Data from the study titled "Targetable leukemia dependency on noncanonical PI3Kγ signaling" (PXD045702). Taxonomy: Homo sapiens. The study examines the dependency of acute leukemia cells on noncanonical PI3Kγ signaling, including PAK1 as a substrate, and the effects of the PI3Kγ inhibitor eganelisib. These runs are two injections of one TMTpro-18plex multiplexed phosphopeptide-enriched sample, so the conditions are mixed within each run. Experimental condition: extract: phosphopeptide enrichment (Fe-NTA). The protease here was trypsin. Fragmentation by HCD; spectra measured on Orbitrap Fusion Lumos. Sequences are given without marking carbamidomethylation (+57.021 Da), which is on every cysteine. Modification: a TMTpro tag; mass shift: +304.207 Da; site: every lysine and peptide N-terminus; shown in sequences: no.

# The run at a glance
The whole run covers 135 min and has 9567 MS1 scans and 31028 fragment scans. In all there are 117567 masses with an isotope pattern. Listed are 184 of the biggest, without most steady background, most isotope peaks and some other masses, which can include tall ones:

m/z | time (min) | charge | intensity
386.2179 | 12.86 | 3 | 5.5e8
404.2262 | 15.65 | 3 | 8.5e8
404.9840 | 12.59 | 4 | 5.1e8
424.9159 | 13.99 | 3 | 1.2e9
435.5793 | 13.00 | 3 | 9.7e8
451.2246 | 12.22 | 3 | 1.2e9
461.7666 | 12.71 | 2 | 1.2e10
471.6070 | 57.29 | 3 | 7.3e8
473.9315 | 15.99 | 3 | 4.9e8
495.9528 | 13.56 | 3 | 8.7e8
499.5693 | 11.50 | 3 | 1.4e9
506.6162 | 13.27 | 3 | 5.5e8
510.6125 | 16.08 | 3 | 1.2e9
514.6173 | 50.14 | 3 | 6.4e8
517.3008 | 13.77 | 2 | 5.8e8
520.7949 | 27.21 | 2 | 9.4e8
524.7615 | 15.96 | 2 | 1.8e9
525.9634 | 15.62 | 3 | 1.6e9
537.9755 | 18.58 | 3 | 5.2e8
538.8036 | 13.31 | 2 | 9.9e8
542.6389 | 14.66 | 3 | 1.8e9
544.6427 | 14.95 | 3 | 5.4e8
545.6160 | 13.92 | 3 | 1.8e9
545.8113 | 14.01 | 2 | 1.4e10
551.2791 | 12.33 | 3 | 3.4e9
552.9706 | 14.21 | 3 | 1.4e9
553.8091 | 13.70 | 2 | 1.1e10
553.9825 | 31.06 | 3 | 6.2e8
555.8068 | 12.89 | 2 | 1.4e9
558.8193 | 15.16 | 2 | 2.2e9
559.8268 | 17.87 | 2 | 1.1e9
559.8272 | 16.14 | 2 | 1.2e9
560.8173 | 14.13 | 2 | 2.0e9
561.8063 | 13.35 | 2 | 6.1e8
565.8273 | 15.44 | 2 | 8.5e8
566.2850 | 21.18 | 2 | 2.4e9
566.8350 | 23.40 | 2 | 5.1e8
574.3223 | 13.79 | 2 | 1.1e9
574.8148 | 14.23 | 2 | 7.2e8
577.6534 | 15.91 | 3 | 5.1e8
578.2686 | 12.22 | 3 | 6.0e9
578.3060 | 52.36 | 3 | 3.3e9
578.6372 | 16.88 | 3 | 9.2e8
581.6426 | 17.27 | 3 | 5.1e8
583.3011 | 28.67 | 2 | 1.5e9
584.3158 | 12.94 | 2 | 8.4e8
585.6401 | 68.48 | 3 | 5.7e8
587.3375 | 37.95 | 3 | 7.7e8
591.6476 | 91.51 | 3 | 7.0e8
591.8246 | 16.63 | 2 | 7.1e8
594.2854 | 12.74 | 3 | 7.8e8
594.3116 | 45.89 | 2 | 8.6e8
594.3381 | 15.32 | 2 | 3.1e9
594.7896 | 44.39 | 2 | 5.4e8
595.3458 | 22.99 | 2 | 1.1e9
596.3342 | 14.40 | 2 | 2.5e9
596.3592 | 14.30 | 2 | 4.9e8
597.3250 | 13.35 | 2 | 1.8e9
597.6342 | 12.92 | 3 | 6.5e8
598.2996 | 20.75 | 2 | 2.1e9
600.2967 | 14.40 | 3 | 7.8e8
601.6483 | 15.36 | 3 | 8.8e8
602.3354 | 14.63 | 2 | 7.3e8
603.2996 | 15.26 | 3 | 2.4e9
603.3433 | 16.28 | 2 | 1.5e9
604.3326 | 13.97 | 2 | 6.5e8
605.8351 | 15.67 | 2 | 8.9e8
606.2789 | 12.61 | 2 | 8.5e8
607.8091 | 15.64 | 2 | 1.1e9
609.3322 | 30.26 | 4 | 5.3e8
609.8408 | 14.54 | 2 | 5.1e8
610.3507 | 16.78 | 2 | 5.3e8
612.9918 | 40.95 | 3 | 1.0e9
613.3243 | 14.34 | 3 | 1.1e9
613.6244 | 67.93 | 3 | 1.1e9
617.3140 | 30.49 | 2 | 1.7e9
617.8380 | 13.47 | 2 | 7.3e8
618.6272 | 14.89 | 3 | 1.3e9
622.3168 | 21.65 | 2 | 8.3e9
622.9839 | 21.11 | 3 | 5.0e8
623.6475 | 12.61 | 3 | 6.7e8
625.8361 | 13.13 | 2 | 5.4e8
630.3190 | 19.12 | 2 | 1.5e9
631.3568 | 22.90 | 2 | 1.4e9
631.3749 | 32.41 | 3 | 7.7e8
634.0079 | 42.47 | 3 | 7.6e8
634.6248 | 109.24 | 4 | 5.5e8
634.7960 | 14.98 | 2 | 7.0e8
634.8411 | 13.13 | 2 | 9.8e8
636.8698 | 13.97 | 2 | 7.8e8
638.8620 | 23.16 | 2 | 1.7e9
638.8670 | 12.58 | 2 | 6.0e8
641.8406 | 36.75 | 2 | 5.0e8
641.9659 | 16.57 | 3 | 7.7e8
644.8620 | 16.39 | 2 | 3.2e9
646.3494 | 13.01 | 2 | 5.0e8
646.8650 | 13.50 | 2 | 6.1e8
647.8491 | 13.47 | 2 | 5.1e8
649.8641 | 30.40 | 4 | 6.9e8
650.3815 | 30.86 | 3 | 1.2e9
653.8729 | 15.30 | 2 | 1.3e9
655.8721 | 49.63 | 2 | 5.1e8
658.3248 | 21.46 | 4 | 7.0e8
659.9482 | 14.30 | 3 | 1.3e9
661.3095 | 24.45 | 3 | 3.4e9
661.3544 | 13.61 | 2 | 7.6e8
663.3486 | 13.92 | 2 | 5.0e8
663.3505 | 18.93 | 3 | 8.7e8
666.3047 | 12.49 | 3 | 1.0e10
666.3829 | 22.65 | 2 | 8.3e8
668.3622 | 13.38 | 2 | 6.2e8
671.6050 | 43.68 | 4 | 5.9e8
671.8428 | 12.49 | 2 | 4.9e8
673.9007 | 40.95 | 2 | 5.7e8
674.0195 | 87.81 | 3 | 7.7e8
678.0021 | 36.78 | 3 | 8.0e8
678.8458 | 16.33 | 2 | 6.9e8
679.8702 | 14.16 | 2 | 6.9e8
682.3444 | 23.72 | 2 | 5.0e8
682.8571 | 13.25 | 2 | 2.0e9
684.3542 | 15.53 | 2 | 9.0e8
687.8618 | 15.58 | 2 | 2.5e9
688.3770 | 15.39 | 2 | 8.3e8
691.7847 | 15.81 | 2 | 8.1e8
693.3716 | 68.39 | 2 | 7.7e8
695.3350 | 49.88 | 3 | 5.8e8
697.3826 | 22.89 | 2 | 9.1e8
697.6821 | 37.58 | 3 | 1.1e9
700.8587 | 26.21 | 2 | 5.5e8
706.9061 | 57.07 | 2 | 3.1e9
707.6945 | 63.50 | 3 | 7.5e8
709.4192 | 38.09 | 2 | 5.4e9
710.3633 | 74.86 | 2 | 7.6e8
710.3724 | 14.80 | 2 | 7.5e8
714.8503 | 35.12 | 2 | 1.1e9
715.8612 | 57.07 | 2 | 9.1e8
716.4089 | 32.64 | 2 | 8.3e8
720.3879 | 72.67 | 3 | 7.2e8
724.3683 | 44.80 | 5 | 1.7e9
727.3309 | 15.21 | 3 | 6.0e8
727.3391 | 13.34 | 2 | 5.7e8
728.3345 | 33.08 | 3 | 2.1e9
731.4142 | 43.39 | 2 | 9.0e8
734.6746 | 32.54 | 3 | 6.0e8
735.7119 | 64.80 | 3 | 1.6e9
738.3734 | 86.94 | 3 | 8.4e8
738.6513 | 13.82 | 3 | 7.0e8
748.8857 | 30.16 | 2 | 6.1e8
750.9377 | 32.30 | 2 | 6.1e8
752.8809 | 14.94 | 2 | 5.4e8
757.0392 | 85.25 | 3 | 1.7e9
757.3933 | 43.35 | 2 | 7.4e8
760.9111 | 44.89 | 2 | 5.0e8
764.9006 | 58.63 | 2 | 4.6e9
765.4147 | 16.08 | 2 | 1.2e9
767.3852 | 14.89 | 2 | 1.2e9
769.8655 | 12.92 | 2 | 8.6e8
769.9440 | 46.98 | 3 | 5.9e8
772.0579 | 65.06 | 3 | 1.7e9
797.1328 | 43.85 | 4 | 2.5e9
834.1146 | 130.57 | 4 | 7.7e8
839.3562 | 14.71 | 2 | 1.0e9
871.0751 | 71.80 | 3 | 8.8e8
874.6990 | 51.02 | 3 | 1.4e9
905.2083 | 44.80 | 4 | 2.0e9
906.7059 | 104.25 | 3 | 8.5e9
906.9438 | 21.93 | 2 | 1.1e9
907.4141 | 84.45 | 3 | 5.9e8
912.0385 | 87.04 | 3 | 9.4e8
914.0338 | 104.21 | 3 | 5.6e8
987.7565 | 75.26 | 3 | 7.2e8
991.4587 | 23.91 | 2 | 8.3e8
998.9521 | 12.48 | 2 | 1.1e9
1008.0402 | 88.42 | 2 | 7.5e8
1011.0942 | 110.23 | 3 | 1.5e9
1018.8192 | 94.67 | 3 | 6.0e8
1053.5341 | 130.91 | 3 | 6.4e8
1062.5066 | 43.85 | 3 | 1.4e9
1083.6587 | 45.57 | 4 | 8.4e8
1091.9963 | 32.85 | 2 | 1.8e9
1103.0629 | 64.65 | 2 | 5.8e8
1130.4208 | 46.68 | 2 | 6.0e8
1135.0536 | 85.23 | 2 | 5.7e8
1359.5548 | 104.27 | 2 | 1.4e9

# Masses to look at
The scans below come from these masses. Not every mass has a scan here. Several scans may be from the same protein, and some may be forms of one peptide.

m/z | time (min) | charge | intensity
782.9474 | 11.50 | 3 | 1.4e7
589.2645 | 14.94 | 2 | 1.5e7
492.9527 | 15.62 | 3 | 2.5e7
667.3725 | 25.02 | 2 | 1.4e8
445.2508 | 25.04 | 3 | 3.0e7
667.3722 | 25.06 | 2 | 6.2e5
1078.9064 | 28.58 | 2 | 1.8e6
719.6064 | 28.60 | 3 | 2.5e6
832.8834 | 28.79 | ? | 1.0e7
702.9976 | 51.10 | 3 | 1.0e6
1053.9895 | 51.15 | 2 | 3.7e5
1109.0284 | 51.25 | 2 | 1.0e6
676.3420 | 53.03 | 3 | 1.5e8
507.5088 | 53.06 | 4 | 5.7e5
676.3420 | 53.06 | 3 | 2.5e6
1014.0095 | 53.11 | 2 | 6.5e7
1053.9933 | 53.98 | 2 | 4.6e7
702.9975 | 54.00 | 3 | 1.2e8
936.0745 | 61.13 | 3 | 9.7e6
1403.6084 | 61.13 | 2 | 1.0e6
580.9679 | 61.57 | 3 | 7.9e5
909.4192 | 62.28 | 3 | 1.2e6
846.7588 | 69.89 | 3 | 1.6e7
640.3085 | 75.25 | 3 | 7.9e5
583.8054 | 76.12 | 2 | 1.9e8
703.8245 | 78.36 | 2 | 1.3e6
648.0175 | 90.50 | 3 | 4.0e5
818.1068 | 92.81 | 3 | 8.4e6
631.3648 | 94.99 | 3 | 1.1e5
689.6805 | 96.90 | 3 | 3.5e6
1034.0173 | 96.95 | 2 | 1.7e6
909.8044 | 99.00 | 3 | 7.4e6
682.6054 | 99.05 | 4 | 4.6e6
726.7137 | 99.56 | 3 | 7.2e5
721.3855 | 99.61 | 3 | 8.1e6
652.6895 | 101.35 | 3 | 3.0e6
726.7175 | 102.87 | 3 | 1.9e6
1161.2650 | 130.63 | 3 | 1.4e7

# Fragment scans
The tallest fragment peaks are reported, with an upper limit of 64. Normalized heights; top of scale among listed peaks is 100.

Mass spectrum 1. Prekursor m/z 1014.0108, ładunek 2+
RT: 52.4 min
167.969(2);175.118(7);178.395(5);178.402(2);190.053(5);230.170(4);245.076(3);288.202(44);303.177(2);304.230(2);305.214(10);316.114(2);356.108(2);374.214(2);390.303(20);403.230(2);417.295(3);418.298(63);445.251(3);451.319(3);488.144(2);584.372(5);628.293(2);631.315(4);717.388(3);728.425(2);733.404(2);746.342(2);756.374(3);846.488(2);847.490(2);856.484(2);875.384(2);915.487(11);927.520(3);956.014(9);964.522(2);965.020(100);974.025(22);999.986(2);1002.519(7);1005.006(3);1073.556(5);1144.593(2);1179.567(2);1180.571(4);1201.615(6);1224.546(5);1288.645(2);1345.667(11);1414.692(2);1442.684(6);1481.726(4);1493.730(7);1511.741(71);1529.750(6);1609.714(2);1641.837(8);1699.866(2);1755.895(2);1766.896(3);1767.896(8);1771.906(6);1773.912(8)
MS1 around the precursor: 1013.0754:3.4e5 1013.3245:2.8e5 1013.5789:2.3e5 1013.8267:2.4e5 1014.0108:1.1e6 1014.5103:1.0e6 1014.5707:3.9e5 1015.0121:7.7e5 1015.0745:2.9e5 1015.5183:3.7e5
What each peak is: 175.118 = y1, 288.202 = y2, 403.230 = y3, 717.388 = y7, 915.487 = y9, 1002.519 = y10, 1073.556 = y11, 1144.593 = y12, 1201.615 = y13, 1288.645 = y14, 1345.667 = y15, 1609.714 = y17, 418.298 = b1, 1414.692 = y16-H3PO4, 1511.741 = y17-H3PO4, 756.374 = y17-H3PO4++, 584.372 = b3-H3PO4, 728.425 = b5-H3PO4, 856.484 = b7-H3PO4, 927.520 = b8-H3PO4, 1641.837 = b16-H3PO4, 390.303 = a1, 965.020 = p-H3PO4++, 1005.006 = p-H2O++, 305.214 = intact tag
Plausible peptides:
* LPS(+79.97)GSGAASPTGSAVDIR: 99%

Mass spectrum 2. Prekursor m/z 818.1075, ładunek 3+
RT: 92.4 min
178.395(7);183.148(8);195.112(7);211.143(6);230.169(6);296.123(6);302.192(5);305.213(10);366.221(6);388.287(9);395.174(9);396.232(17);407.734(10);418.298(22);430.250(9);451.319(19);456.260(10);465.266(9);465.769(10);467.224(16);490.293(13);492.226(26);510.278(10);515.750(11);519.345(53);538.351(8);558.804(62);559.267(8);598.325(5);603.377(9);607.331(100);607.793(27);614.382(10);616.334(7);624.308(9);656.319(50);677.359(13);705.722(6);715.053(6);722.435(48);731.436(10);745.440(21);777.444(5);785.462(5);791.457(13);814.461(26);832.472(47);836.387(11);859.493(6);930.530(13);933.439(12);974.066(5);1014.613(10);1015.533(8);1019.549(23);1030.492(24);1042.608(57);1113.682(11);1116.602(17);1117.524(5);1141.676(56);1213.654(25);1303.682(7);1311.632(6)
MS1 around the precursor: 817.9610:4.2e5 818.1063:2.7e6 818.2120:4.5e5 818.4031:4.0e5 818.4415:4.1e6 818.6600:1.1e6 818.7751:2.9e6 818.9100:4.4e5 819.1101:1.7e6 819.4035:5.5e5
What each peak is: 451.319 = y1, 538.351 = y2, 722.435 = y4, 1117.524 = y7, 559.267 = y7++, 607.793 = y8++, 1311.632 = y9, 656.319 = y9++, 418.298 = b1, 519.345 = b2, 745.440 = b4, 832.472 = b5, 1042.608 = b7, 1141.676 = b8, 791.457 = y5-H3PO4, 396.232 = y5-H3PO4++, 1019.549 = y7-H3PO4, 510.278 = y7-H3PO4++, 1116.602 = y8-H3PO4, 558.804 = y8-H3PO4++, 1213.654 = y9-H3PO4, 607.331 = y9-H3PO4++, 814.461 = b5-H2O, 1014.613 = a7, 1113.682 = a8, 183.148 = int PI-CO, 195.112 = int PP, 211.143 = int PI, 305.213 = intact tag
Plausible peptides:
* LTPESPIVPPPMS(+79.97)PSSK: 99%

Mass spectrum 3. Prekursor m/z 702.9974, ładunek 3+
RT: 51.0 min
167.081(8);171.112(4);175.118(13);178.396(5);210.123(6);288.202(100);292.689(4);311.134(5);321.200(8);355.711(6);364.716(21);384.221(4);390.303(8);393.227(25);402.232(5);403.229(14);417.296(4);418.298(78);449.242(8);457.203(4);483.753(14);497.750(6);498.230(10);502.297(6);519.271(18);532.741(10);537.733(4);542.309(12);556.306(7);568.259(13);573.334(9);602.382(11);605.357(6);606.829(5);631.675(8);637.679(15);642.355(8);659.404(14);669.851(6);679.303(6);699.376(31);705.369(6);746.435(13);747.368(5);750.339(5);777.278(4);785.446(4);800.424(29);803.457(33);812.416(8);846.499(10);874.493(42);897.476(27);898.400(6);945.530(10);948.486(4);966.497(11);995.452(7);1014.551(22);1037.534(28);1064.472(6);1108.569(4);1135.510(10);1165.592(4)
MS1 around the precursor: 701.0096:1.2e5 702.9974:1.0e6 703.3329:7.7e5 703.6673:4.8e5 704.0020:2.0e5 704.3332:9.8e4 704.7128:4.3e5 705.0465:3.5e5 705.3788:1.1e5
Against scan 1, this peptide measures about 79.96 Da heavier. Recurring here: scan 1's b1, y1, y2 and y3. Shifted by that mass: that scan's y9 to 995.452.
What each peak is: 175.118 = y1, 288.202 = y2, 403.229 = y3, 502.297 = y4, 573.334 = y5, 898.400 = y8, 995.452 = y9, 498.230 = y9++, 418.298 = b1, 602.382 = b3, 659.404 = b4, 746.435 = b5, 803.457 = b6, 874.493 = b7, 945.530 = b8, 556.306 = y5-NH3, 642.355 = y6-H3PO4, 699.376 = y7-H3PO4, 800.424 = y8-H3PO4, 897.476 = y9-H3PO4, 449.242 = y9-H3PO4++, 1064.472 = y10-H3PO4, 532.741 = y10-H3PO4++, 1135.510 = y11-H3PO4, 568.259 = y11-H3PO4++, 785.446 = b6-H2O, 1014.551 = b9-H3PO4, 390.303 = a1, 846.499 = a7, 171.112 = int AV, 457.203 = int PSGSGA
Plausible peptides:
* LPSGSGAAS(+79.97)PTGS(+79.97)AVDIR: 99%

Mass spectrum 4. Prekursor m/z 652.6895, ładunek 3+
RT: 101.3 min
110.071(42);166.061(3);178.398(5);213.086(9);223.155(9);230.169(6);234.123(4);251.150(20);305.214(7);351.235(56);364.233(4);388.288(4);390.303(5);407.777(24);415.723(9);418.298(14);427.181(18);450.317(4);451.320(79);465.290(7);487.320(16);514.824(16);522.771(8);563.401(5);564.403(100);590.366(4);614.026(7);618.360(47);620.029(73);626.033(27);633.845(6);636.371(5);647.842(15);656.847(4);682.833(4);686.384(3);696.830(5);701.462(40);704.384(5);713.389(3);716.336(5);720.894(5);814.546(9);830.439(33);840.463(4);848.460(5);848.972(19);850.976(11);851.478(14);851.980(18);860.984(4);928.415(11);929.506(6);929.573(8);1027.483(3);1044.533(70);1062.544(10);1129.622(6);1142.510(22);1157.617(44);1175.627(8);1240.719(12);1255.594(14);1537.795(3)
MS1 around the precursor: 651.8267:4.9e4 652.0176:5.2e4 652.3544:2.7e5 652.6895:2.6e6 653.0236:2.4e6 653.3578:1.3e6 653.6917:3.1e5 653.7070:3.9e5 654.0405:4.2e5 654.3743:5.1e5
What each peak is: 451.320 = y1, 564.403 = y2, 701.462 = y3, 351.235 = y3++, 814.546 = y4, 407.777 = y4++, 929.573 = y5, 465.290 = y5++, 514.824 = y6++, 1240.719 = y8, 686.384 = y9++, 418.298 = b1, 716.336 = b3, 928.415 = b5, 1027.483 = b6, 1142.510 = b7, 1255.594 = b8, 696.830 = b9++, 720.894 = y10-H3PO4++, 487.320 = b2-H3PO4, 618.360 = b3-H3PO4, 830.439 = b5-H3PO4, 929.506 = b6-H3PO4, 1044.533 = b7-H3PO4, 1157.617 = b8-H3PO4, 647.842 = b9-H3PO4++, 704.384 = b10-H3PO4++, 390.303 = a1, 620.029 = p-H3PO4+++, 213.086 = int PD, 223.155 = int LH-CO, 251.150 = int LH, 364.233 = int LHL, 427.181 = int PDVD, 110.071 = Imm-H, 305.214 = intact tag
Plausible peptides:
* IS(+79.97)MPDVDLHLK: 99%

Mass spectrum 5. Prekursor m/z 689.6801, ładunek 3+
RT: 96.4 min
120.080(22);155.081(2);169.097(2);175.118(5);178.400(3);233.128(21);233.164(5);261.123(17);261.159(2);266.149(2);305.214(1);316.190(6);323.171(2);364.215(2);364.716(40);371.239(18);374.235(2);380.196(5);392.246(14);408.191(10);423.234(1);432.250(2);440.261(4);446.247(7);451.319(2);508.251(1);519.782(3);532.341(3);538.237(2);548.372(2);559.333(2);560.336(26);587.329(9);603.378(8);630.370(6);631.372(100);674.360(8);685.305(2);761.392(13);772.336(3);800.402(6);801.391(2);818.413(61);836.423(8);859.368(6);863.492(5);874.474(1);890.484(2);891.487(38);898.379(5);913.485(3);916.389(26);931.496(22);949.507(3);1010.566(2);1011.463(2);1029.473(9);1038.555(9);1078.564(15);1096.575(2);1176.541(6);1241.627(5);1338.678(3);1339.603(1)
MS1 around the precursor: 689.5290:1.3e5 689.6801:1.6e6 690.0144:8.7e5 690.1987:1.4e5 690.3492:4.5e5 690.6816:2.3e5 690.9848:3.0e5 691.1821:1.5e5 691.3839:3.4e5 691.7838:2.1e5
What each peak is: 175.118 = y1, 371.239 = y3, 538.237 = y4, 685.305 = y5, 772.336 = y6, 859.368 = y7, 916.389 = y8, 1029.473 = y9, 1176.541 = y10, 1339.603 = y11, 392.246 = b1, 560.336 = b3, 631.372 = b4, 891.487 = b6, 1038.555 = b7, 440.261 = y4-H3PO4, 587.329 = y5-H3PO4, 674.360 = y6-H3PO4, 761.392 = y7-H3PO4, 818.413 = y8-H3PO4, 898.379 = y8-H2O, 931.496 = y9-H3PO4, 1011.463 = y9-H2O, 1078.564 = y10-H3PO4, 1241.627 = y11-H3PO4, 1338.678 = y12-H3PO4, 532.341 = a3, 603.378 = a4, 863.492 = a6, 1010.566 = a7, 169.097 = int PA, 233.128 = int PY-CO, 233.164 = int FL-CO, 261.123 = int PY, 261.159 = int FL, 408.191 = int PYF, 120.080 = Imm-F, 305.214 = intact tag
Plausible peptides:
* SPAAPYFLGSSFS(+79.97)PVR: 99%

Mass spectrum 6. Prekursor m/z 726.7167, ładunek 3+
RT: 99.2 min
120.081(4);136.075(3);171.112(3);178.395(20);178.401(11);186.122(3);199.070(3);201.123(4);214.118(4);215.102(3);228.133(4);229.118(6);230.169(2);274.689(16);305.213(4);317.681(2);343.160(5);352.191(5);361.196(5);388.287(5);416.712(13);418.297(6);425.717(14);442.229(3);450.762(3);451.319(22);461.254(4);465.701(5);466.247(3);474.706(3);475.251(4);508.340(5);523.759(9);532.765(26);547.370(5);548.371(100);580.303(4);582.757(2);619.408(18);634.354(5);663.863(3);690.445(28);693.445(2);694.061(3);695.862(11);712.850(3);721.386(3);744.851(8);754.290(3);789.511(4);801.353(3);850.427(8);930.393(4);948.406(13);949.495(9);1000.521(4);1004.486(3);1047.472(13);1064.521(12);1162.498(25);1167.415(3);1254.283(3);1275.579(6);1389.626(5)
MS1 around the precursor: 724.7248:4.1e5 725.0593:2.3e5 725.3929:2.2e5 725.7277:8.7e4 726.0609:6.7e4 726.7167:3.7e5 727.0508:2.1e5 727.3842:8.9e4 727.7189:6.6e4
What each peak is: 451.319 = y1, 548.371 = y2, 274.689 = y2++, 619.408 = y3, 690.445 = y4, 789.511 = y5, 418.297 = b1, 948.406 = b5, 1047.472 = b6, 1162.498 = b7, 1275.579 = b8, 1389.626 = b9, 634.354 = b3-H3PO4, 721.386 = b4-H3PO4, 801.353 = b4-H2O, 850.427 = b5-H3PO4, 930.393 = b5-H2O, 949.495 = b6-H3PO4, 1064.521 = b7-H3PO4, 694.061 = p-H3PO4+++, 171.112 = int VA, 186.122 = int NV-CO, 201.123 = int EV-CO, 214.118 = int NV, 215.102 = int VD, 228.133 = int LN, 229.118 = int EV, 343.160 = int DLN, 442.229 = int VDLN, 305.213 = intact tag
Plausible peptides:
* IS(+79.97)M(+15.99)SEVDLNVAAPK: 98%

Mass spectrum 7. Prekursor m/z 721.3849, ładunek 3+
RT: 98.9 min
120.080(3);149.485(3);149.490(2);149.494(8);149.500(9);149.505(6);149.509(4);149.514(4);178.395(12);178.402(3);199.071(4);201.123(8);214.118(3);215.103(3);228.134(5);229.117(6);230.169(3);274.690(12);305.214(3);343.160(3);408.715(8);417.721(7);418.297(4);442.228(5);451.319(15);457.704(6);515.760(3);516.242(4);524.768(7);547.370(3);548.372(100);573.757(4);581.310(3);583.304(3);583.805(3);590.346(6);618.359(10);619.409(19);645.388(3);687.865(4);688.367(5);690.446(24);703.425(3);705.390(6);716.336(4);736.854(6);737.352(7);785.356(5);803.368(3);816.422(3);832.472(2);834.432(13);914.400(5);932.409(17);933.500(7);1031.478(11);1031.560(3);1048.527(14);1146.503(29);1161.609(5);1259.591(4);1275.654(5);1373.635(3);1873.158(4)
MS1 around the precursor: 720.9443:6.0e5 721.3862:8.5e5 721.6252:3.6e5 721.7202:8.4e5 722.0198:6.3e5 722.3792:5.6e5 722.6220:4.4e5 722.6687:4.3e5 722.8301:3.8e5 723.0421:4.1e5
Relative to scan 6, the neutral mass is about 16.00 Da lighter. Recurring here: scan 6's b1, y1, y2, y2++, y3 and y4. Shifted by that mass: scan 6's b5 to 932.409, b6 to 1031.478, b7 to 1146.503, b8 to 1259.591, b9 to 1373.635.
What each peak is: 451.319 = y1, 548.372 = y2, 274.690 = y2++, 619.409 = y3, 690.446 = y4, 418.297 = b1, 716.336 = b3, 803.368 = b4, 932.409 = b5, 1031.478 = b6, 1146.503 = b7, 1259.591 = b8, 1373.635 = b9, 618.359 = b3-H3PO4, 705.390 = b4-H3PO4, 785.356 = b4-H2O, 834.432 = b5-H3PO4, 914.400 = b5-H2O, 933.500 = b6-H3PO4, 1048.527 = b7-H3PO4, 1161.609 = b8-H3PO4, 1275.654 = b9-H3PO4, 201.123 = int EV-CO, 214.118 = int NV, 215.103 = int VD, 228.134 = int LN, 229.117 = int EV, 343.160 = int DLN, 442.228 = int VDLN, 305.214 = intact tag
Plausible peptides:
* IS(+79.97)MSEVDLNVAAPK: 99%

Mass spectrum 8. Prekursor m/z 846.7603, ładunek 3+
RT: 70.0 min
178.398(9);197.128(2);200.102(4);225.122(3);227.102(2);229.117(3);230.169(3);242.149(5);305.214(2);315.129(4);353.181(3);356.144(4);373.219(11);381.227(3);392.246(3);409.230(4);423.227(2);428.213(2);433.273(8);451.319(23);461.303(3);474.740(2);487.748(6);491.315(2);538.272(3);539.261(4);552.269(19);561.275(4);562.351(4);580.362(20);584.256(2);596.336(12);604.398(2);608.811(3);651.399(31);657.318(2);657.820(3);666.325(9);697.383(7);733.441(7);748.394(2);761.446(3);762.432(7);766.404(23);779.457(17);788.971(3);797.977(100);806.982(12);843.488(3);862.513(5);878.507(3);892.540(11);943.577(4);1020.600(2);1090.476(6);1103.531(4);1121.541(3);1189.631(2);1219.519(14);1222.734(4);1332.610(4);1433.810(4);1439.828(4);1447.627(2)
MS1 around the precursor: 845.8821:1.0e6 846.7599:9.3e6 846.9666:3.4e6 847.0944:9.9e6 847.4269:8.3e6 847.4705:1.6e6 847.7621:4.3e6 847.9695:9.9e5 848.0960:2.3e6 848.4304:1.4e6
What each peak is: 451.319 = y1, 580.362 = y2, 651.399 = y3, 779.457 = y4, 892.540 = y5, 1020.600 = y6, 433.273 = b1, 596.336 = b2, 697.383 = b3, 1090.476 = b6, 1219.519 = b7, 1332.610 = b8, 1447.627 = b9, 562.351 = y2-H2O, 761.446 = y4-H2O, 762.432 = y4-NH3, 381.227 = y4-H2O++, 1189.631 = y8-NH3, 766.404 = b4-H3PO4, 1121.541 = b7-H3PO4, 200.102 = int AQ, 227.102 = int PE, 229.117 = int ID, 242.149 = int QL, 315.129 = int DAQ, 356.144 = int PEE, 428.213 = int IDAQ, 584.256 = int PEEID, 305.214 = intact tag
Plausible peptides:
* QYTS(+79.97)PEEIDAQLQAEK: 99%

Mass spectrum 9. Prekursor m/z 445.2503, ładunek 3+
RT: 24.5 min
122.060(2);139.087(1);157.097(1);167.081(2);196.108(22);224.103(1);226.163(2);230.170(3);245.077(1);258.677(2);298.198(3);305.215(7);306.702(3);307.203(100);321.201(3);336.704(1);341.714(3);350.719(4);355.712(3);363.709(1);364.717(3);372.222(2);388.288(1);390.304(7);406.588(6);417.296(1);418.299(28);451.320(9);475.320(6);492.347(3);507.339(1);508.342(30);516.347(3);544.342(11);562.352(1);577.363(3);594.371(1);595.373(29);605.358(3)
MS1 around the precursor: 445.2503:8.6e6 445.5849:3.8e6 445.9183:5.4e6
What each peak is: 451.320 = y1, 226.163 = y1++, 508.342 = y2, 595.373 = y3, 418.299 = b1, 475.320 = b2, 577.363 = y3-H2O, 544.342 = b3-H3PO4, 390.304 = a1, 305.215 = intact tag
Plausible peptides:
* LGS(+79.97)PSGK: 95%
* LGSPS(+79.97)GK: 5%

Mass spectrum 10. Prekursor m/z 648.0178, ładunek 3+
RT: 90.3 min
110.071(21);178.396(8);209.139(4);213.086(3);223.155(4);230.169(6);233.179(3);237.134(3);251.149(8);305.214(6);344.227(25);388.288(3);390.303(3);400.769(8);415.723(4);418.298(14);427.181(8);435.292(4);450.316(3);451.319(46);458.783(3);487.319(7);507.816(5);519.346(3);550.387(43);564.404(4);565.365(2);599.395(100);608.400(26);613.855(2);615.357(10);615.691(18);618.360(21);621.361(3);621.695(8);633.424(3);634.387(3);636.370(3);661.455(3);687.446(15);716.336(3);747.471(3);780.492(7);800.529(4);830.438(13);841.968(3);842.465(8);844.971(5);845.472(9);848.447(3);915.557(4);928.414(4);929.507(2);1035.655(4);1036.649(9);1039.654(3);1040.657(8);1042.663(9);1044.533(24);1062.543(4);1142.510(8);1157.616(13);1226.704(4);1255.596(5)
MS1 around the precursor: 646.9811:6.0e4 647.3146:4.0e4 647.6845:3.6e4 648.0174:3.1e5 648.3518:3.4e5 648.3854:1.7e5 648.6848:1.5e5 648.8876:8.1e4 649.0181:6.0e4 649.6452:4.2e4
What each peak is: 451.319 = y1, 550.387 = y2, 687.446 = y3, 344.227 = y3++, 800.529 = y4, 400.769 = y4++, 915.557 = y5, 507.816 = y6++, 1226.704 = y8, 613.855 = y8++, 418.298 = b1, 716.336 = b3, 928.414 = b5, 1142.510 = b7, 1255.596 = b8, 487.319 = b2-H3PO4, 618.360 = b3-H3PO4, 830.438 = b5-H3PO4, 929.507 = b6-H3PO4, 1044.533 = b7-H3PO4, 1157.616 = b8-H3PO4, 390.303 = a1, 615.357 = p-H3PO4+++, 209.139 = int HV-CO, 213.086 = int PD, 223.155 = int LH-CO, 237.134 = int HV, 251.149 = int LH, 427.181 = int PDVD, 110.071 = Imm-H, 305.214 = intact tag, 615.691 = p-H3PO4+++ isotope
Plausible peptides:
* IS(+79.97)MPDVDLHVK: 99%

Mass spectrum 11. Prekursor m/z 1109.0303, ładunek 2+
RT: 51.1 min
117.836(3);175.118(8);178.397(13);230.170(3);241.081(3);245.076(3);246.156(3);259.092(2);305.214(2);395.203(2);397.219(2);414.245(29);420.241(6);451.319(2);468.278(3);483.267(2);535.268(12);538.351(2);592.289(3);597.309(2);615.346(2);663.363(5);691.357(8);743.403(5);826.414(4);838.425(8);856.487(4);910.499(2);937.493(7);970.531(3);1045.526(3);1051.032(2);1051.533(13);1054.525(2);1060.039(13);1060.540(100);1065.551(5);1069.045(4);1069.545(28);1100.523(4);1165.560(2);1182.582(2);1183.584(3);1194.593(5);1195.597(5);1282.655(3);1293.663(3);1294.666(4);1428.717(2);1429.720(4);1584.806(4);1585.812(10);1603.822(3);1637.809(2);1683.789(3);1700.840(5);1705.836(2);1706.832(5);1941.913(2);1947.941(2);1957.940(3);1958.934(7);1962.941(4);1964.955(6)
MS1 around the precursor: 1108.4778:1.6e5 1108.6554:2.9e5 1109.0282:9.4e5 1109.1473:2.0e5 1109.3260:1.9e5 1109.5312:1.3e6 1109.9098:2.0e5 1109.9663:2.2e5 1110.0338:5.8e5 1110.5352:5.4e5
What each peak is: 175.118 = y1, 246.156 = y2, 414.245 = y4, 420.241 = b1, 535.268 = b2, 592.289 = b3, 691.357 = b4, 838.425 = b5, 937.493 = b6, 1065.551 = b7, 1194.593 = b8, 1293.663 = b9, 397.219 = y4-NH3, 483.267 = y5-H3PO4, 597.309 = y6-H3PO4, 826.414 = y8-H3PO4, 1054.525 = y10-H3PO4, 1182.582 = y11-H3PO4, 1428.717 = y13-H3PO4, 1584.806 = y15-H3PO4, 1705.836 = b13-H3PO4, 663.363 = a4, 1060.039 = p-H3PO4++, 1100.523 = p-NH3++, 305.214 = intact tag, 1183.584 = y11-H3PO4 isotope, 1195.597 = b8 isotope, 1294.666 = b9 isotope
Plausible peptides:
* DDGVFVQEVTQNS(+79.97)PAAR: 99%

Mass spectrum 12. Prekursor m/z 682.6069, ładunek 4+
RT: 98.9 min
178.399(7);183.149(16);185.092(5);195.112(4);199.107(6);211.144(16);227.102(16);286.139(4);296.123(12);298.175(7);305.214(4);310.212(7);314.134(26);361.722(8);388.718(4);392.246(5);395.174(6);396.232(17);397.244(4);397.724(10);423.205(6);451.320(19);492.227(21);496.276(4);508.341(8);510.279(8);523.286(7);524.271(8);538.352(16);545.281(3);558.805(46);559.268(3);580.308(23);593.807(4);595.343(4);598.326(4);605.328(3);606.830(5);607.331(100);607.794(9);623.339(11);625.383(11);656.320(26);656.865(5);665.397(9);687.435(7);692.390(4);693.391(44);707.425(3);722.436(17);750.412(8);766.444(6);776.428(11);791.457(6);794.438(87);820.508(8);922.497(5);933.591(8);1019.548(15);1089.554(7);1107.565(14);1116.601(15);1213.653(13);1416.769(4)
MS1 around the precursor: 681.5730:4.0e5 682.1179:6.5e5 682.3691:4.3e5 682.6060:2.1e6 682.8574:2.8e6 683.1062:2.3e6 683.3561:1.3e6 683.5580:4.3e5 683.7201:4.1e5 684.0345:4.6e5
Relative to scan 2, the neutral mass is about 275.10 Da heavier. The peaks in common include that scan's y1, y2, y4, y7++, y8++ and y9++. Shifted by that mass: scan 2's b1 to 693.391 (b4 here), b2 to 794.438 (b5 here), b5 to 1107.565 (b8 here), b8 to 1416.769 (b11 here).
What each peak is: 451.320 = y1, 538.352 = y2, 625.383 = y3, 722.436 = y4, 361.722 = y4++, 559.268 = y7++, 607.794 = y8++, 656.320 = y9++, 392.246 = b1, 523.286 = b2, 580.308 = b3, 693.391 = b4, 794.438 = b5, 1107.565 = b8, 1416.769 = b11, 791.457 = y5-H3PO4, 396.232 = y5-H3PO4++, 922.497 = y6-H3PO4, 1019.548 = y7-H3PO4, 510.279 = y7-H3PO4++, 1116.601 = y8-H3PO4, 558.805 = y8-H3PO4++, 1213.653 = y9-H3PO4, 607.331 = y9-H3PO4++, 656.865 = y10-H3PO4++, 776.428 = b5-H2O, 1089.554 = b8-H2O, 665.397 = a4, 766.444 = a5, 183.149 = int PI-CO, 185.092 = int SP, 195.112 = int PP, 199.107 = int TP, 211.144 = int PI, 227.102 = int PE, 296.123 = int PES-H2O, 298.175 = int SPI, 310.212 = int PIV, 314.134 = int PES, 397.244 = int SPIV, 423.205 = int PPPM, 524.271 = int PESPI, 623.339 = int PESPIV, 305.214 = intact tag
Plausible peptides:
* SMGLTPESPIVPPPMS(+79.97)PSSK: 99%

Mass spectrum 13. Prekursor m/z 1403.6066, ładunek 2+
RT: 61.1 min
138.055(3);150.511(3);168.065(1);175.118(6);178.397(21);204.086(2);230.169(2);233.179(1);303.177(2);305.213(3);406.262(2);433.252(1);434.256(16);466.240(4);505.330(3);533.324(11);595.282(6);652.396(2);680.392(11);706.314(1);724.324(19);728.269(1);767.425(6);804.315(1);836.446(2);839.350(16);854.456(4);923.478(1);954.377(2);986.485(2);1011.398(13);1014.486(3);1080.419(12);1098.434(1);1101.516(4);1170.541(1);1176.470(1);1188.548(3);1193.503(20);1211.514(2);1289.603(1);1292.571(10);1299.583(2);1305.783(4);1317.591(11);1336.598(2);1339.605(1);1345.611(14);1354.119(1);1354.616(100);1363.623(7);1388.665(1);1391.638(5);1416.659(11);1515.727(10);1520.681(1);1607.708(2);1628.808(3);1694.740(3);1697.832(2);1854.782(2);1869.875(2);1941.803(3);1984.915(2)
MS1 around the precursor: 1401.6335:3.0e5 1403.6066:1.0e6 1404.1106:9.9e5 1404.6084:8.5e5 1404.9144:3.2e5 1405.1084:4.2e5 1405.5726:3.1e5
What each peak is: 175.118 = y1, 303.177 = y2, 466.240 = y3, 595.282 = y4, 724.324 = y5, 839.350 = y6, 954.377 = y7, 1011.398 = y8, 434.256 = b1, 533.324 = b2, 680.392 = b3, 767.425 = b4, 854.456 = b5, 1014.486 = b6, 1101.516 = b7, 1188.548 = b8, 1317.591 = b9, 1416.659 = b10, 1515.727 = b11, 1628.808 = b12, 706.314 = y5-H2O, 1080.419 = y9-H3PO4, 1193.503 = y10-H3PO4, 1292.571 = y11-H3PO4, 1391.638 = y12-H3PO4, 1520.681 = y13-H3PO4, 1607.708 = y14-H3PO4, 1694.740 = y15-H3PO4, 1854.782 = y16-H3PO4, 1941.803 = y17-H3PO4, 836.446 = b5-H2O, 1170.541 = b8-H2O, 1299.583 = b9-H2O, 1697.832 = b13-H3PO4, 1869.875 = b15-H3PO4, 1984.915 = b16-H3PO4, 406.262 = a1, 505.330 = a2, 652.396 = a3, 986.485 = a6, 1289.603 = a9, 1388.665 = a10, 1354.616 = p-H3PO4++, 305.213 = intact tag
Plausible peptides:
* EVFSSCSSEVVLS(+79.97)GDDEEYQR: 99%

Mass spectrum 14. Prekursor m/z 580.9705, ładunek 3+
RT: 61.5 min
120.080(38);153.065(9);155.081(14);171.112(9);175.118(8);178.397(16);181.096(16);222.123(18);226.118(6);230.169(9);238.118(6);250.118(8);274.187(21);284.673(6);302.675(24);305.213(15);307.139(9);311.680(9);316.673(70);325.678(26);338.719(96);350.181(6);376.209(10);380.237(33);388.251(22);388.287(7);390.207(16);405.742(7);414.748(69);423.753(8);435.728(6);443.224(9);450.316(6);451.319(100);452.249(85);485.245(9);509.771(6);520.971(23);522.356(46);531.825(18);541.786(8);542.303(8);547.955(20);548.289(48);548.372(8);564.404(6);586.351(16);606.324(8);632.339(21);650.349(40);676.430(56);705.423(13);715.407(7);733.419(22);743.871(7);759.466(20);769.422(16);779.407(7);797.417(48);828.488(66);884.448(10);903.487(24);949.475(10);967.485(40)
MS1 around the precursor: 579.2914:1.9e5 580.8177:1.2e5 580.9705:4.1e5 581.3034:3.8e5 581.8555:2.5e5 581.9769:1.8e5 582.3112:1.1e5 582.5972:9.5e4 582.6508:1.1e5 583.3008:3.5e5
What each peak is: 451.319 = y1, 522.356 = y2, 676.430 = y4, 338.719 = y4++, 452.249 = b1, 650.349 = b3, 797.417 = b4, 884.448 = b5, 759.466 = y5-H3PO4, 380.237 = y5-H3PO4++, 423.753 = y6-H3PO4++, 586.351 = b3-CH4SO, 632.339 = b3-H2O, 733.419 = b4-CH4SO, 779.407 = b4-H2O, 967.485 = b6-H3PO4, 769.422 = a4, 155.081 = int PG, 226.118 = int PGA, 120.080 = Imm-F, 305.213 = intact tag
Plausible peptides:
* M(+15.99)PTFST(+79.97)PGAK: 99%

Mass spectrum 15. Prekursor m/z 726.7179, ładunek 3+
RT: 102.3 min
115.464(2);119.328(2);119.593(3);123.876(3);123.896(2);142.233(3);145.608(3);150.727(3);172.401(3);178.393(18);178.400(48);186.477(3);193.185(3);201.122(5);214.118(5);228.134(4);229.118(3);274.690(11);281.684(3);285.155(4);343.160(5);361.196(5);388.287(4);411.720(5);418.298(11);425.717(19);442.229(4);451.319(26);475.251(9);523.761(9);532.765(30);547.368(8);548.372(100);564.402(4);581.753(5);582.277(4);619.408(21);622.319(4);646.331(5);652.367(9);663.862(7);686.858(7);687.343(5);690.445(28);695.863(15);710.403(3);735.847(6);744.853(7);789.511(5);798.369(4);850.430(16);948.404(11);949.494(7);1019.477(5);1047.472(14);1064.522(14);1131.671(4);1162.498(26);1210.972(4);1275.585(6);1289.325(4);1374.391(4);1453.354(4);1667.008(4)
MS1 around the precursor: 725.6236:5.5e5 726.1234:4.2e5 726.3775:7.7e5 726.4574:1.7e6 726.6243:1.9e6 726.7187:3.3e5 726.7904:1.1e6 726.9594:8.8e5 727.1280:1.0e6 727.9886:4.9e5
The same precursor as scan 6, but 3 min later. A modification may sit on another residue here, which would move the fragments between the two sites. Shared peaks include scan 6's b7, b8, y1, y2, y2++, y3, y4 and y5.
What each peak is: 451.319 = y1, 548.372 = y2, 274.690 = y2++, 619.408 = y3, 690.445 = y4, 789.511 = y5, 1131.671 = y8, 418.298 = b1, 652.367 = b3, 948.404 = b5, 1047.472 = b6, 1162.498 = b7, 1275.585 = b8, 850.430 = b5-H3PO4, 949.494 = b6-H3PO4, 1064.522 = b7-H3PO4, 1019.477 = a6, 201.122 = int EV-CO, 214.118 = int NV, 228.134 = int LN, 229.118 = int EV, 285.155 = int NVA, 343.160 = int DLN, 442.229 = int VDLN
Plausible peptides:
* ISM(+15.99)S(+79.97)EVDLNVAAPK: 95%
* IS(+79.97)M(+15.99)SEVDLNVAAPK: 5%

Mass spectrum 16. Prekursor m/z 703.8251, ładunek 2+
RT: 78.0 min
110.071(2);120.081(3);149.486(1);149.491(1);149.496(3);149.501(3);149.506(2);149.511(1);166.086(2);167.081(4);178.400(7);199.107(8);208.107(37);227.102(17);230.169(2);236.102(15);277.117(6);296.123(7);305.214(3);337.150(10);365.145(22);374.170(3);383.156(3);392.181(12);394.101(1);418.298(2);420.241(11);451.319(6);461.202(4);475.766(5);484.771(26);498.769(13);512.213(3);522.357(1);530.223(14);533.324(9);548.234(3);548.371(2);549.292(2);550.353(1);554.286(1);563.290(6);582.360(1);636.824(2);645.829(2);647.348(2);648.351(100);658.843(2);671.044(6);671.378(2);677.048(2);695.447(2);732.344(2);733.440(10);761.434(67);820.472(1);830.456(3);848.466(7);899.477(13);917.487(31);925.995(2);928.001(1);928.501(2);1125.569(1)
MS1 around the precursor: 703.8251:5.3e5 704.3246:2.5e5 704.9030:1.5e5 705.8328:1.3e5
What each peak is: 166.086 = y1, 392.181 = y3, 420.241 = b1, 533.324 = b2, 648.351 = b3, 761.434 = b4, 848.466 = b5, 277.117 = y2-H2O, 374.170 = y3-H2O, 461.202 = y4-H3PO4, 548.234 = y5-H3PO4, 830.456 = b5-H2O, 917.487 = b6-H3PO4, 733.440 = a4, 820.472 = a5, 199.107 = int PE-CO, 227.102 = int PE, 394.101 = int S(+79.97)PE, 120.081 = Imm-F, 305.214 = intact tag
Plausible peptides:
* DIDISS(+79.97)PEF: 99%

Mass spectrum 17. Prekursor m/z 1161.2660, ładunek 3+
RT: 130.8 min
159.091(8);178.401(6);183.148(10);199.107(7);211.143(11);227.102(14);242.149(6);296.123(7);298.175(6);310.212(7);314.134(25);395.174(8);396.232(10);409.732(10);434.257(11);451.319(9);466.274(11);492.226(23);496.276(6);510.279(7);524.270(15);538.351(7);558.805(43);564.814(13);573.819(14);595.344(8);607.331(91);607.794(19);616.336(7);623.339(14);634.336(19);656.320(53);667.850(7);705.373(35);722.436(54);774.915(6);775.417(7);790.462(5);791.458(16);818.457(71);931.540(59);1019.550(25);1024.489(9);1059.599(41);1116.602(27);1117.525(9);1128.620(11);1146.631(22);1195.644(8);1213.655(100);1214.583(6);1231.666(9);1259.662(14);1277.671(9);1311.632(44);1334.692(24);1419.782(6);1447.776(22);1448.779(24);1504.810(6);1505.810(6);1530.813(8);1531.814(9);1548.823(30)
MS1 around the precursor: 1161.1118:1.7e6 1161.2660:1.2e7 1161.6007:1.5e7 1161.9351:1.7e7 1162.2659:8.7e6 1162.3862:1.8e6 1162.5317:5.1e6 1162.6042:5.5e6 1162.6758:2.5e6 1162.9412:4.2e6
Relative to scan 12, the neutral mass is about 754.38 Da heavier. The peaks in common include that scan's y1, y2, y4, y8++ and y9++. Shifted by that mass: scan 12's b1 to 1146.631 (b8 here), b2 to 1277.671 (b9 here), b3 to 1334.692 (b10 here), b4 to 1447.776 (b11 here), b5 to 1548.823 (b12 here).
What each peak is: 451.319 = y1, 538.351 = y2, 722.436 = y4, 1117.525 = y7, 1214.583 = y8, 607.794 = y8++, 1311.632 = y9, 656.320 = y9++, 434.257 = b1, 634.336 = b3, 705.373 = b4, 818.457 = b5, 931.540 = b6, 1059.599 = b7, 1146.631 = b8, 1277.671 = b9, 1334.692 = b10, 1447.776 = b11, 1548.823 = b12, 791.458 = y5-H3PO4, 396.232 = y5-H3PO4++, 1019.550 = y7-H3PO4, 510.279 = y7-H3PO4++, 1116.602 = y8-H3PO4, 558.805 = y8-H3PO4++, 1213.655 = y9-H3PO4, 607.331 = y9-H3PO4++, 1259.662 = b9-H2O, 1530.813 = b12-H2O, 790.462 = a5, 1419.782 = a11, 183.148 = int PI-CO, 199.107 = int TP, 211.143 = int PI, 227.102 = int PE, 242.149 = int LQ, 296.123 = int PES-H2O, 298.175 = int SPI, 310.212 = int PIV, 314.134 = int PES, 524.270 = int PESPI, 623.339 = int PESPIV, 1448.779 = b11 isotope, 1531.814 = b12-H2O isotope
Plausible peptides:
* EAEALLQSMGLTPESPIVPPPMS(+79.97)PSSK: 99%

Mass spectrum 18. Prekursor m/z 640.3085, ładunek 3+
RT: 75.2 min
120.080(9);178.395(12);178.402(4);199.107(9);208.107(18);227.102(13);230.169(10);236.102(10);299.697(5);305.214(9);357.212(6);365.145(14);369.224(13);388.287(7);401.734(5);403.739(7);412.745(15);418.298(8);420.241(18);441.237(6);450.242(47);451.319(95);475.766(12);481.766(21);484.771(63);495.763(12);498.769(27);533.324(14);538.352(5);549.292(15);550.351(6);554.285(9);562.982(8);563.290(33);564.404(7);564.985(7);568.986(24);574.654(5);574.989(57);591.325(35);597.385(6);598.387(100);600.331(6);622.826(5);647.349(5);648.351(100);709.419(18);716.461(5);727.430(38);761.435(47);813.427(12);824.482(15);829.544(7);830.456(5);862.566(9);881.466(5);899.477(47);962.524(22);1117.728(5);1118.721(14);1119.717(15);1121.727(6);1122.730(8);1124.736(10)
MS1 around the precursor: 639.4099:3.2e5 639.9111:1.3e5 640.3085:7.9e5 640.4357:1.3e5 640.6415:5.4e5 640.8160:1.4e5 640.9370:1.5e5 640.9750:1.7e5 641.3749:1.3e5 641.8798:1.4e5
Against scan 16, the neutral mass is about 512.27 Da heavier. The peaks in common include that scan's b1, b2, b3 and b4.
What each peak is: 451.319 = y1, 598.387 = y2, 299.697 = y2++, 727.430 = y3, 824.482 = y4, 412.745 = y4++, 420.241 = b1, 533.324 = b2, 648.351 = b3, 761.435 = b4, 709.419 = y3-H2O, 403.739 = y4-H2O++, 830.456 = b5-H3PO4, 199.107 = int PE-CO, 227.102 = int PE, 120.080 = Imm-F, 305.214 = intact tag
Plausible peptides:
* DIDIS(+79.97)S(+79.97)PEFK: 99%

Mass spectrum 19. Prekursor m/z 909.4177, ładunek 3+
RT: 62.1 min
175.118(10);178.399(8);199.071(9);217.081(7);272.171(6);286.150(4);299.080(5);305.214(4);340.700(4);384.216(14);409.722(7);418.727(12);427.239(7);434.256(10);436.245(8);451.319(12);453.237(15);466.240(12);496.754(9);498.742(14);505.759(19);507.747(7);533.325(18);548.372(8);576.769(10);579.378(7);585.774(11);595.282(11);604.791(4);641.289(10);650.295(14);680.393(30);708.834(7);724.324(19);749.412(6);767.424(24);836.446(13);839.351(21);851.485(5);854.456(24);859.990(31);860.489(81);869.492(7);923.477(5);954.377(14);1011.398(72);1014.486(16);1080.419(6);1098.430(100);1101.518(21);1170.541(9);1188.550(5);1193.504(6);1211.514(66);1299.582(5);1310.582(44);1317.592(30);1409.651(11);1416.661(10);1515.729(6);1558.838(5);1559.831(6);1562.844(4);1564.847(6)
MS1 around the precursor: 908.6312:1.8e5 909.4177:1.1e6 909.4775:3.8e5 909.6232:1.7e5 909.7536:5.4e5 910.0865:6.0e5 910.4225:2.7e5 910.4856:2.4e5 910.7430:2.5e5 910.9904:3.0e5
Against scan 13, the neutral mass is about 79.97 Da lighter. Recurring here: that scan's b11, y1, y3, y4, y5, y6, y7 and y8.
What each peak is: 175.118 = y1, 466.240 = y3, 595.282 = y4, 724.324 = y5, 839.351 = y6, 954.377 = y7, 1011.398 = y8, 1098.430 = y9, 1211.514 = y10, 1310.582 = y11, 1409.651 = y12, 434.256 = b1, 533.325 = b2, 680.393 = b3, 767.424 = b4, 854.456 = b5, 1014.486 = b6, 1101.518 = b7, 1188.550 = b8, 1317.592 = b9, 1416.661 = b10, 1515.729 = b11, 286.150 = y2-NH3, 1080.419 = y9-H2O, 1193.504 = y10-H2O, 749.412 = b4-H2O, 836.446 = b5-H2O, 1170.541 = b8-H2O, 1299.582 = b9-H2O, 199.071 = int SE-H2O, 217.081 = int SE, 305.214 = intact tag
Plausible peptides:
* EVFSSCSSEVVLSGDDEEYQR: 99%

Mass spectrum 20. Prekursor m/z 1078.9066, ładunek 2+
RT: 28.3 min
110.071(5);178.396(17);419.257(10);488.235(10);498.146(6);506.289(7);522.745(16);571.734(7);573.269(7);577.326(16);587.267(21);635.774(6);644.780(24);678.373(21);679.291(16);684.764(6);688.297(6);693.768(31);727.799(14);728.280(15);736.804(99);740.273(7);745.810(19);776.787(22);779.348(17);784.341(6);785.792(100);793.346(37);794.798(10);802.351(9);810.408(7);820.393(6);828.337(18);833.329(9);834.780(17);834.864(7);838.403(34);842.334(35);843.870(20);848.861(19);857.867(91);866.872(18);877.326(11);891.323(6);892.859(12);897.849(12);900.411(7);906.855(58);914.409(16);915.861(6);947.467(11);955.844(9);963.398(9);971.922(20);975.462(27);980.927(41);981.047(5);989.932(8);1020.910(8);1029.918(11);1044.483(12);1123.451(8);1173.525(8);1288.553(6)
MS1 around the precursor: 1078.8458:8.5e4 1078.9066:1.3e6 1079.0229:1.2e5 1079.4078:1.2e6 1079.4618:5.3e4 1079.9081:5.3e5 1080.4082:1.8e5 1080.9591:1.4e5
What each peak is: 419.257 = b1, 506.289 = b2, 577.326 = b3, 678.373 = b4, 838.403 = b5, 975.462 = b6, 571.734 = b7++, 693.768 = b9++, 834.780 = b11++, 891.323 = b12++, 955.844 = b13++, 820.393 = b5-H2O, 1044.483 = b7-H3PO4, 522.745 = b7-H3PO4++, 1173.525 = b8-H3PO4, 587.267 = b8-H3PO4++, 1288.553 = b9-H3PO4, 644.780 = b9-H3PO4++, 684.764 = b9-H2O++, 728.280 = b10-H3PO4++, 785.792 = b11-H3PO4++, 842.334 = b12-H3PO4++, 906.855 = b13-H3PO4++, 963.398 = b14-H3PO4++, 810.408 = a5, 947.467 = a6, 1029.918 = p-H3PO4++, 110.071 = Imm-H
Plausible peptides:
* NSATCHS(+79.97)EDS(+79.97)DLEID: 99%

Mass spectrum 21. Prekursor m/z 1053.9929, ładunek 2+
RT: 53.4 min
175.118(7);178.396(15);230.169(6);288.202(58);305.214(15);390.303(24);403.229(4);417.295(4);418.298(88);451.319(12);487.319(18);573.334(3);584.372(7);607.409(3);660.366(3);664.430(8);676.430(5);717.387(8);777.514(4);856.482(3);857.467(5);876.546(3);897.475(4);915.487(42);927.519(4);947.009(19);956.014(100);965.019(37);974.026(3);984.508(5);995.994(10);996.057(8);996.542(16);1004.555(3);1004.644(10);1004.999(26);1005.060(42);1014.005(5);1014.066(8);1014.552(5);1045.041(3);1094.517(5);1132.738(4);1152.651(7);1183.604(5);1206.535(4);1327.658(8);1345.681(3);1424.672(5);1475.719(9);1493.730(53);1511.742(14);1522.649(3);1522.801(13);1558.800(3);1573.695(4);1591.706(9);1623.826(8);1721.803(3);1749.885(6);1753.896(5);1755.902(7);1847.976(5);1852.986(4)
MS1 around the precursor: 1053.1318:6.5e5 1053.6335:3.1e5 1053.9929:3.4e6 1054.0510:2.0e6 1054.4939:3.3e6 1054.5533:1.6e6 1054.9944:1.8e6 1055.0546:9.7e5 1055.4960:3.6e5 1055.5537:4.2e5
Same neutral mass as scan 3, at another charge, but 2 min later. A modification may sit on another residue here, which would move the fragments between the two sites. The peaks in common include scan 3's b1, y1, y2, y3 and y5.
What each peak is: 175.118 = y1, 288.202 = y2, 403.229 = y3, 573.334 = y5, 660.366 = y6, 717.387 = y7, 915.487 = y9, 418.298 = b1, 897.475 = y9-H2O, 984.508 = y10-H3PO4, 1183.604 = y13-H3PO4, 1327.658 = y15-H3PO4, 1591.706 = y17-H3PO4, 584.372 = b3-H3PO4, 856.482 = b7-H3PO4, 927.519 = b8-H3PO4, 1094.517 = b9-H3PO4, 1721.803 = b16-H3PO4, 390.303 = a1, 1004.999 = p-H3PO4++, 305.214 = intact tag
Plausible peptides:
* LPS(+79.97)GSGAAS(+79.97)PTGSAVDIR: 95%

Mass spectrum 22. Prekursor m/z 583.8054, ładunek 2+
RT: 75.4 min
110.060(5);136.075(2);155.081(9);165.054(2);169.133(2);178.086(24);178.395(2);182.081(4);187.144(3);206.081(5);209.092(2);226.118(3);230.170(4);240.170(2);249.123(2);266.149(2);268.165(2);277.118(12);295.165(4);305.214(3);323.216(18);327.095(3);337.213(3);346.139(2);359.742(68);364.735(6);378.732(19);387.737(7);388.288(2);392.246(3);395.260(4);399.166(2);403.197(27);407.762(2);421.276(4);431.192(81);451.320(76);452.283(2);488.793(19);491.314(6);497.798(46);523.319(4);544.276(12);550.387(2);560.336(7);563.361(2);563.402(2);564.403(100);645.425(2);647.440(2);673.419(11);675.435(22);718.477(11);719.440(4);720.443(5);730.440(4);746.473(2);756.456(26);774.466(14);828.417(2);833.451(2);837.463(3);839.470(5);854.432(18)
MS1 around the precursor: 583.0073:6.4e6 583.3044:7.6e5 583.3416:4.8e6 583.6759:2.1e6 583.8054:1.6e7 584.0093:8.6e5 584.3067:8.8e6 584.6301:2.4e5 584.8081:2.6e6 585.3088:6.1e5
What each peak is: 182.081 = y1, 295.165 = y2, 392.246 = b1, 491.314 = b2, 560.336 = b3-H3PO4, 673.419 = b4-H3PO4, 774.466 = b5-H3PO4, 854.432 = b5-H2O, 136.075 = Imm-Y, 305.214 = intact tag
Plausible peptides:
* SVS(+79.97)LTIY: 90%

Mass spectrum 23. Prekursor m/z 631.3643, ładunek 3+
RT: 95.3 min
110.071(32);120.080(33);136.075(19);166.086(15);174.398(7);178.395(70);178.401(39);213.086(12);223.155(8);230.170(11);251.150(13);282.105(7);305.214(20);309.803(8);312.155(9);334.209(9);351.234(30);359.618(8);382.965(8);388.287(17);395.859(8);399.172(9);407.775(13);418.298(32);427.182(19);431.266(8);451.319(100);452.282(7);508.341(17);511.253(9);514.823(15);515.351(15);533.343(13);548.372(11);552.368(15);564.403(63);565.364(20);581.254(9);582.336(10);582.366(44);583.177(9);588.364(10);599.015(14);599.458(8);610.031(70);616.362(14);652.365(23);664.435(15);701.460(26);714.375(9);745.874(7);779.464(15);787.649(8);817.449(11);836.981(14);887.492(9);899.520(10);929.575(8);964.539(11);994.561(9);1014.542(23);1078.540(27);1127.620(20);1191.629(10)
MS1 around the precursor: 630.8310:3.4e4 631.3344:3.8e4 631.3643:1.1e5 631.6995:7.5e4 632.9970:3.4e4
Against scan 4, the neutral mass is about 63.98 Da lighter. The peaks in common include that scan's b1, y1, y2, y3, y3++, y4++, y5 and y6++. Shifted by that mass: that scan's b3 to 652.365, b7 to 1078.540, b8 to 1191.629.
What each peak is: 451.319 = y1, 564.403 = y2, 701.460 = y3, 351.234 = y3++, 407.775 = y4++, 929.575 = y5, 514.823 = y6++, 418.298 = b1, 652.365 = b3, 1078.540 = b7, 1191.629 = b8, 588.364 = b3-CH4SO, 899.520 = b6-CH4SO, 1014.542 = b7-CH4SO, 1127.620 = b8-CH4SO, 610.031 = p-CH4SO+++, 312.155 = int PDV, 427.182 = int PDVD, 110.071 = Imm-H, 305.214 = intact tag
Plausible peptides:
* ISM(+15.99)PDVDLHLK: 99%

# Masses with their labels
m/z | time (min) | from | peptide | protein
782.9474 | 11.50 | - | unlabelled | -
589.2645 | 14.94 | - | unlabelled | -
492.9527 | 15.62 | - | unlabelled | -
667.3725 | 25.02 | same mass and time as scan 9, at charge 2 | LGS(+79.97)PSGK (site uncertain) | AHNAK
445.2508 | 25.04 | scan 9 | LGS(+79.97)PSGK (site uncertain) | AHNAK
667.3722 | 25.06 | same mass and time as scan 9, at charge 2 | LGS(+79.97)PSGK (site uncertain) | AHNAK
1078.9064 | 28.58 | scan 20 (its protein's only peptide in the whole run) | NSATCHS(+79.97)EDS(+79.97)DLEID | PDCL (rests on one peptide)
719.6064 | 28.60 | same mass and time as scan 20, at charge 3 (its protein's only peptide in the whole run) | NSATCHS(+79.97)EDS(+79.97)DLEID | PDCL (rests on one peptide)
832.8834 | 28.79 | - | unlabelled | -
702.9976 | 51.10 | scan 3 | LPSGSGAAS(+79.97)PTGS(+79.97)AVDIR | AHNAK
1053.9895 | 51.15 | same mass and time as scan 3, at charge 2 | LPSGSGAAS(+79.97)PTGS(+79.97)AVDIR | AHNAK
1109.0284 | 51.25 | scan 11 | DDGVFVQEVTQNS(+79.97)PAAR | AHNAK
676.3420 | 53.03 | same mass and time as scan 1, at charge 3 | LPS(+79.97)GSGAASPTGSAVDIR | AHNAK
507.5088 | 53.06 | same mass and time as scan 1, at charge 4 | LPS(+79.97)GSGAASPTGSAVDIR | AHNAK
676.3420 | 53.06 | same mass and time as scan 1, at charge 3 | LPS(+79.97)GSGAASPTGSAVDIR | AHNAK
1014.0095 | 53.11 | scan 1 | LPS(+79.97)GSGAASPTGSAVDIR | AHNAK
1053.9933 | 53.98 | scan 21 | LPS(+79.97)GSGAAS(+79.97)PTGSAVDIR | AHNAK
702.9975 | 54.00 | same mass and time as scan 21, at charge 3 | LPS(+79.97)GSGAAS(+79.97)PTGSAVDIR | AHNAK
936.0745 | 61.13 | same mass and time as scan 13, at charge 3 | EVFSSCSSEVVLS(+79.97)GDDEEYQR | AHNAK
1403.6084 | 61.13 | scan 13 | EVFSSCSSEVVLS(+79.97)GDDEEYQR | AHNAK
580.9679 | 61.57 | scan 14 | M(+15.99)PTFST(+79.97)PGAK | AHNAK
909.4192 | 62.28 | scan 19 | EVFSSCSSEVVLSGDDEEYQR | AHNAK
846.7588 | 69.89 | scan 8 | QYTS(+79.97)PEEIDAQLQAEK | PDAP1
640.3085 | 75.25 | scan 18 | DIDIS(+79.97)S(+79.97)PEFK | AHNAK
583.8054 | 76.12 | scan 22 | SVS(+79.97)LTIY | WEE1
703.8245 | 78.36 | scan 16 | DIDISS(+79.97)PEF | AHNAK
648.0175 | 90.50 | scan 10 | IS(+79.97)MPDVDLHVK | AHNAK
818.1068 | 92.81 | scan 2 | LTPESPIVPPPMS(+79.97)PSSK | DYNC1I2
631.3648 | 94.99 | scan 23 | ISM(+15.99)PDVDLHLK | AHNAK
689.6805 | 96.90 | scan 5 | SPAAPYFLGSSFS(+79.97)PVR | WEE1
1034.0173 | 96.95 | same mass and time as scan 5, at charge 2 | SPAAPYFLGSSFS(+79.97)PVR | WEE1
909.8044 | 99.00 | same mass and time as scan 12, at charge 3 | SMGLTPESPIVPPPMS(+79.97)PSSK | DYNC1I2
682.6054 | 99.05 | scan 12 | SMGLTPESPIVPPPMS(+79.97)PSSK | DYNC1I2
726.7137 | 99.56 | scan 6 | IS(+79.97)M(+15.99)SEVDLNVAAPK | AHNAK
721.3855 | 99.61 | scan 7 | IS(+79.97)MSEVDLNVAAPK | AHNAK
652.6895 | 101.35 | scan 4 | IS(+79.97)MPDVDLHLK | AHNAK
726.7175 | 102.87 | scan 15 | ISM(+15.99)S(+79.97)EVDLNVAAPK (site uncertain) | AHNAK
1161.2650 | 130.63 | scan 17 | EAEALLQSMGLTPESPIVPPPMS(+79.97)PSSK | DYNC1I2

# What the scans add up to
- Scans 1, 3, 4, 6, 7, 9, 10, 11, 13, 14, 15, 16, 18, 19, 21 and 23: 10 peptides of Neuroblast differentiation-associated protein AHNAK (AHNAK, Q09666). These scans cover residues 29-45, 103-123, 172-181, 208-225, 557-563, 569-582, 633-642, 697-707 and 818-828 of its 5890 residues.
- Scans 2, 12 and 17: 3 peptides of Isoform 2B of Cytoplasmic dynein 1 intermediate chain 2 (DYNC1I2, Q13409-2). These scans cover residues 59-85 of its 632 residues.
- Scans 5 and 22: 2 peptides of Wee1-like protein kinase (WEE1, P30291). These scans cover residues 127-142 and 640-646 of its 646 residues.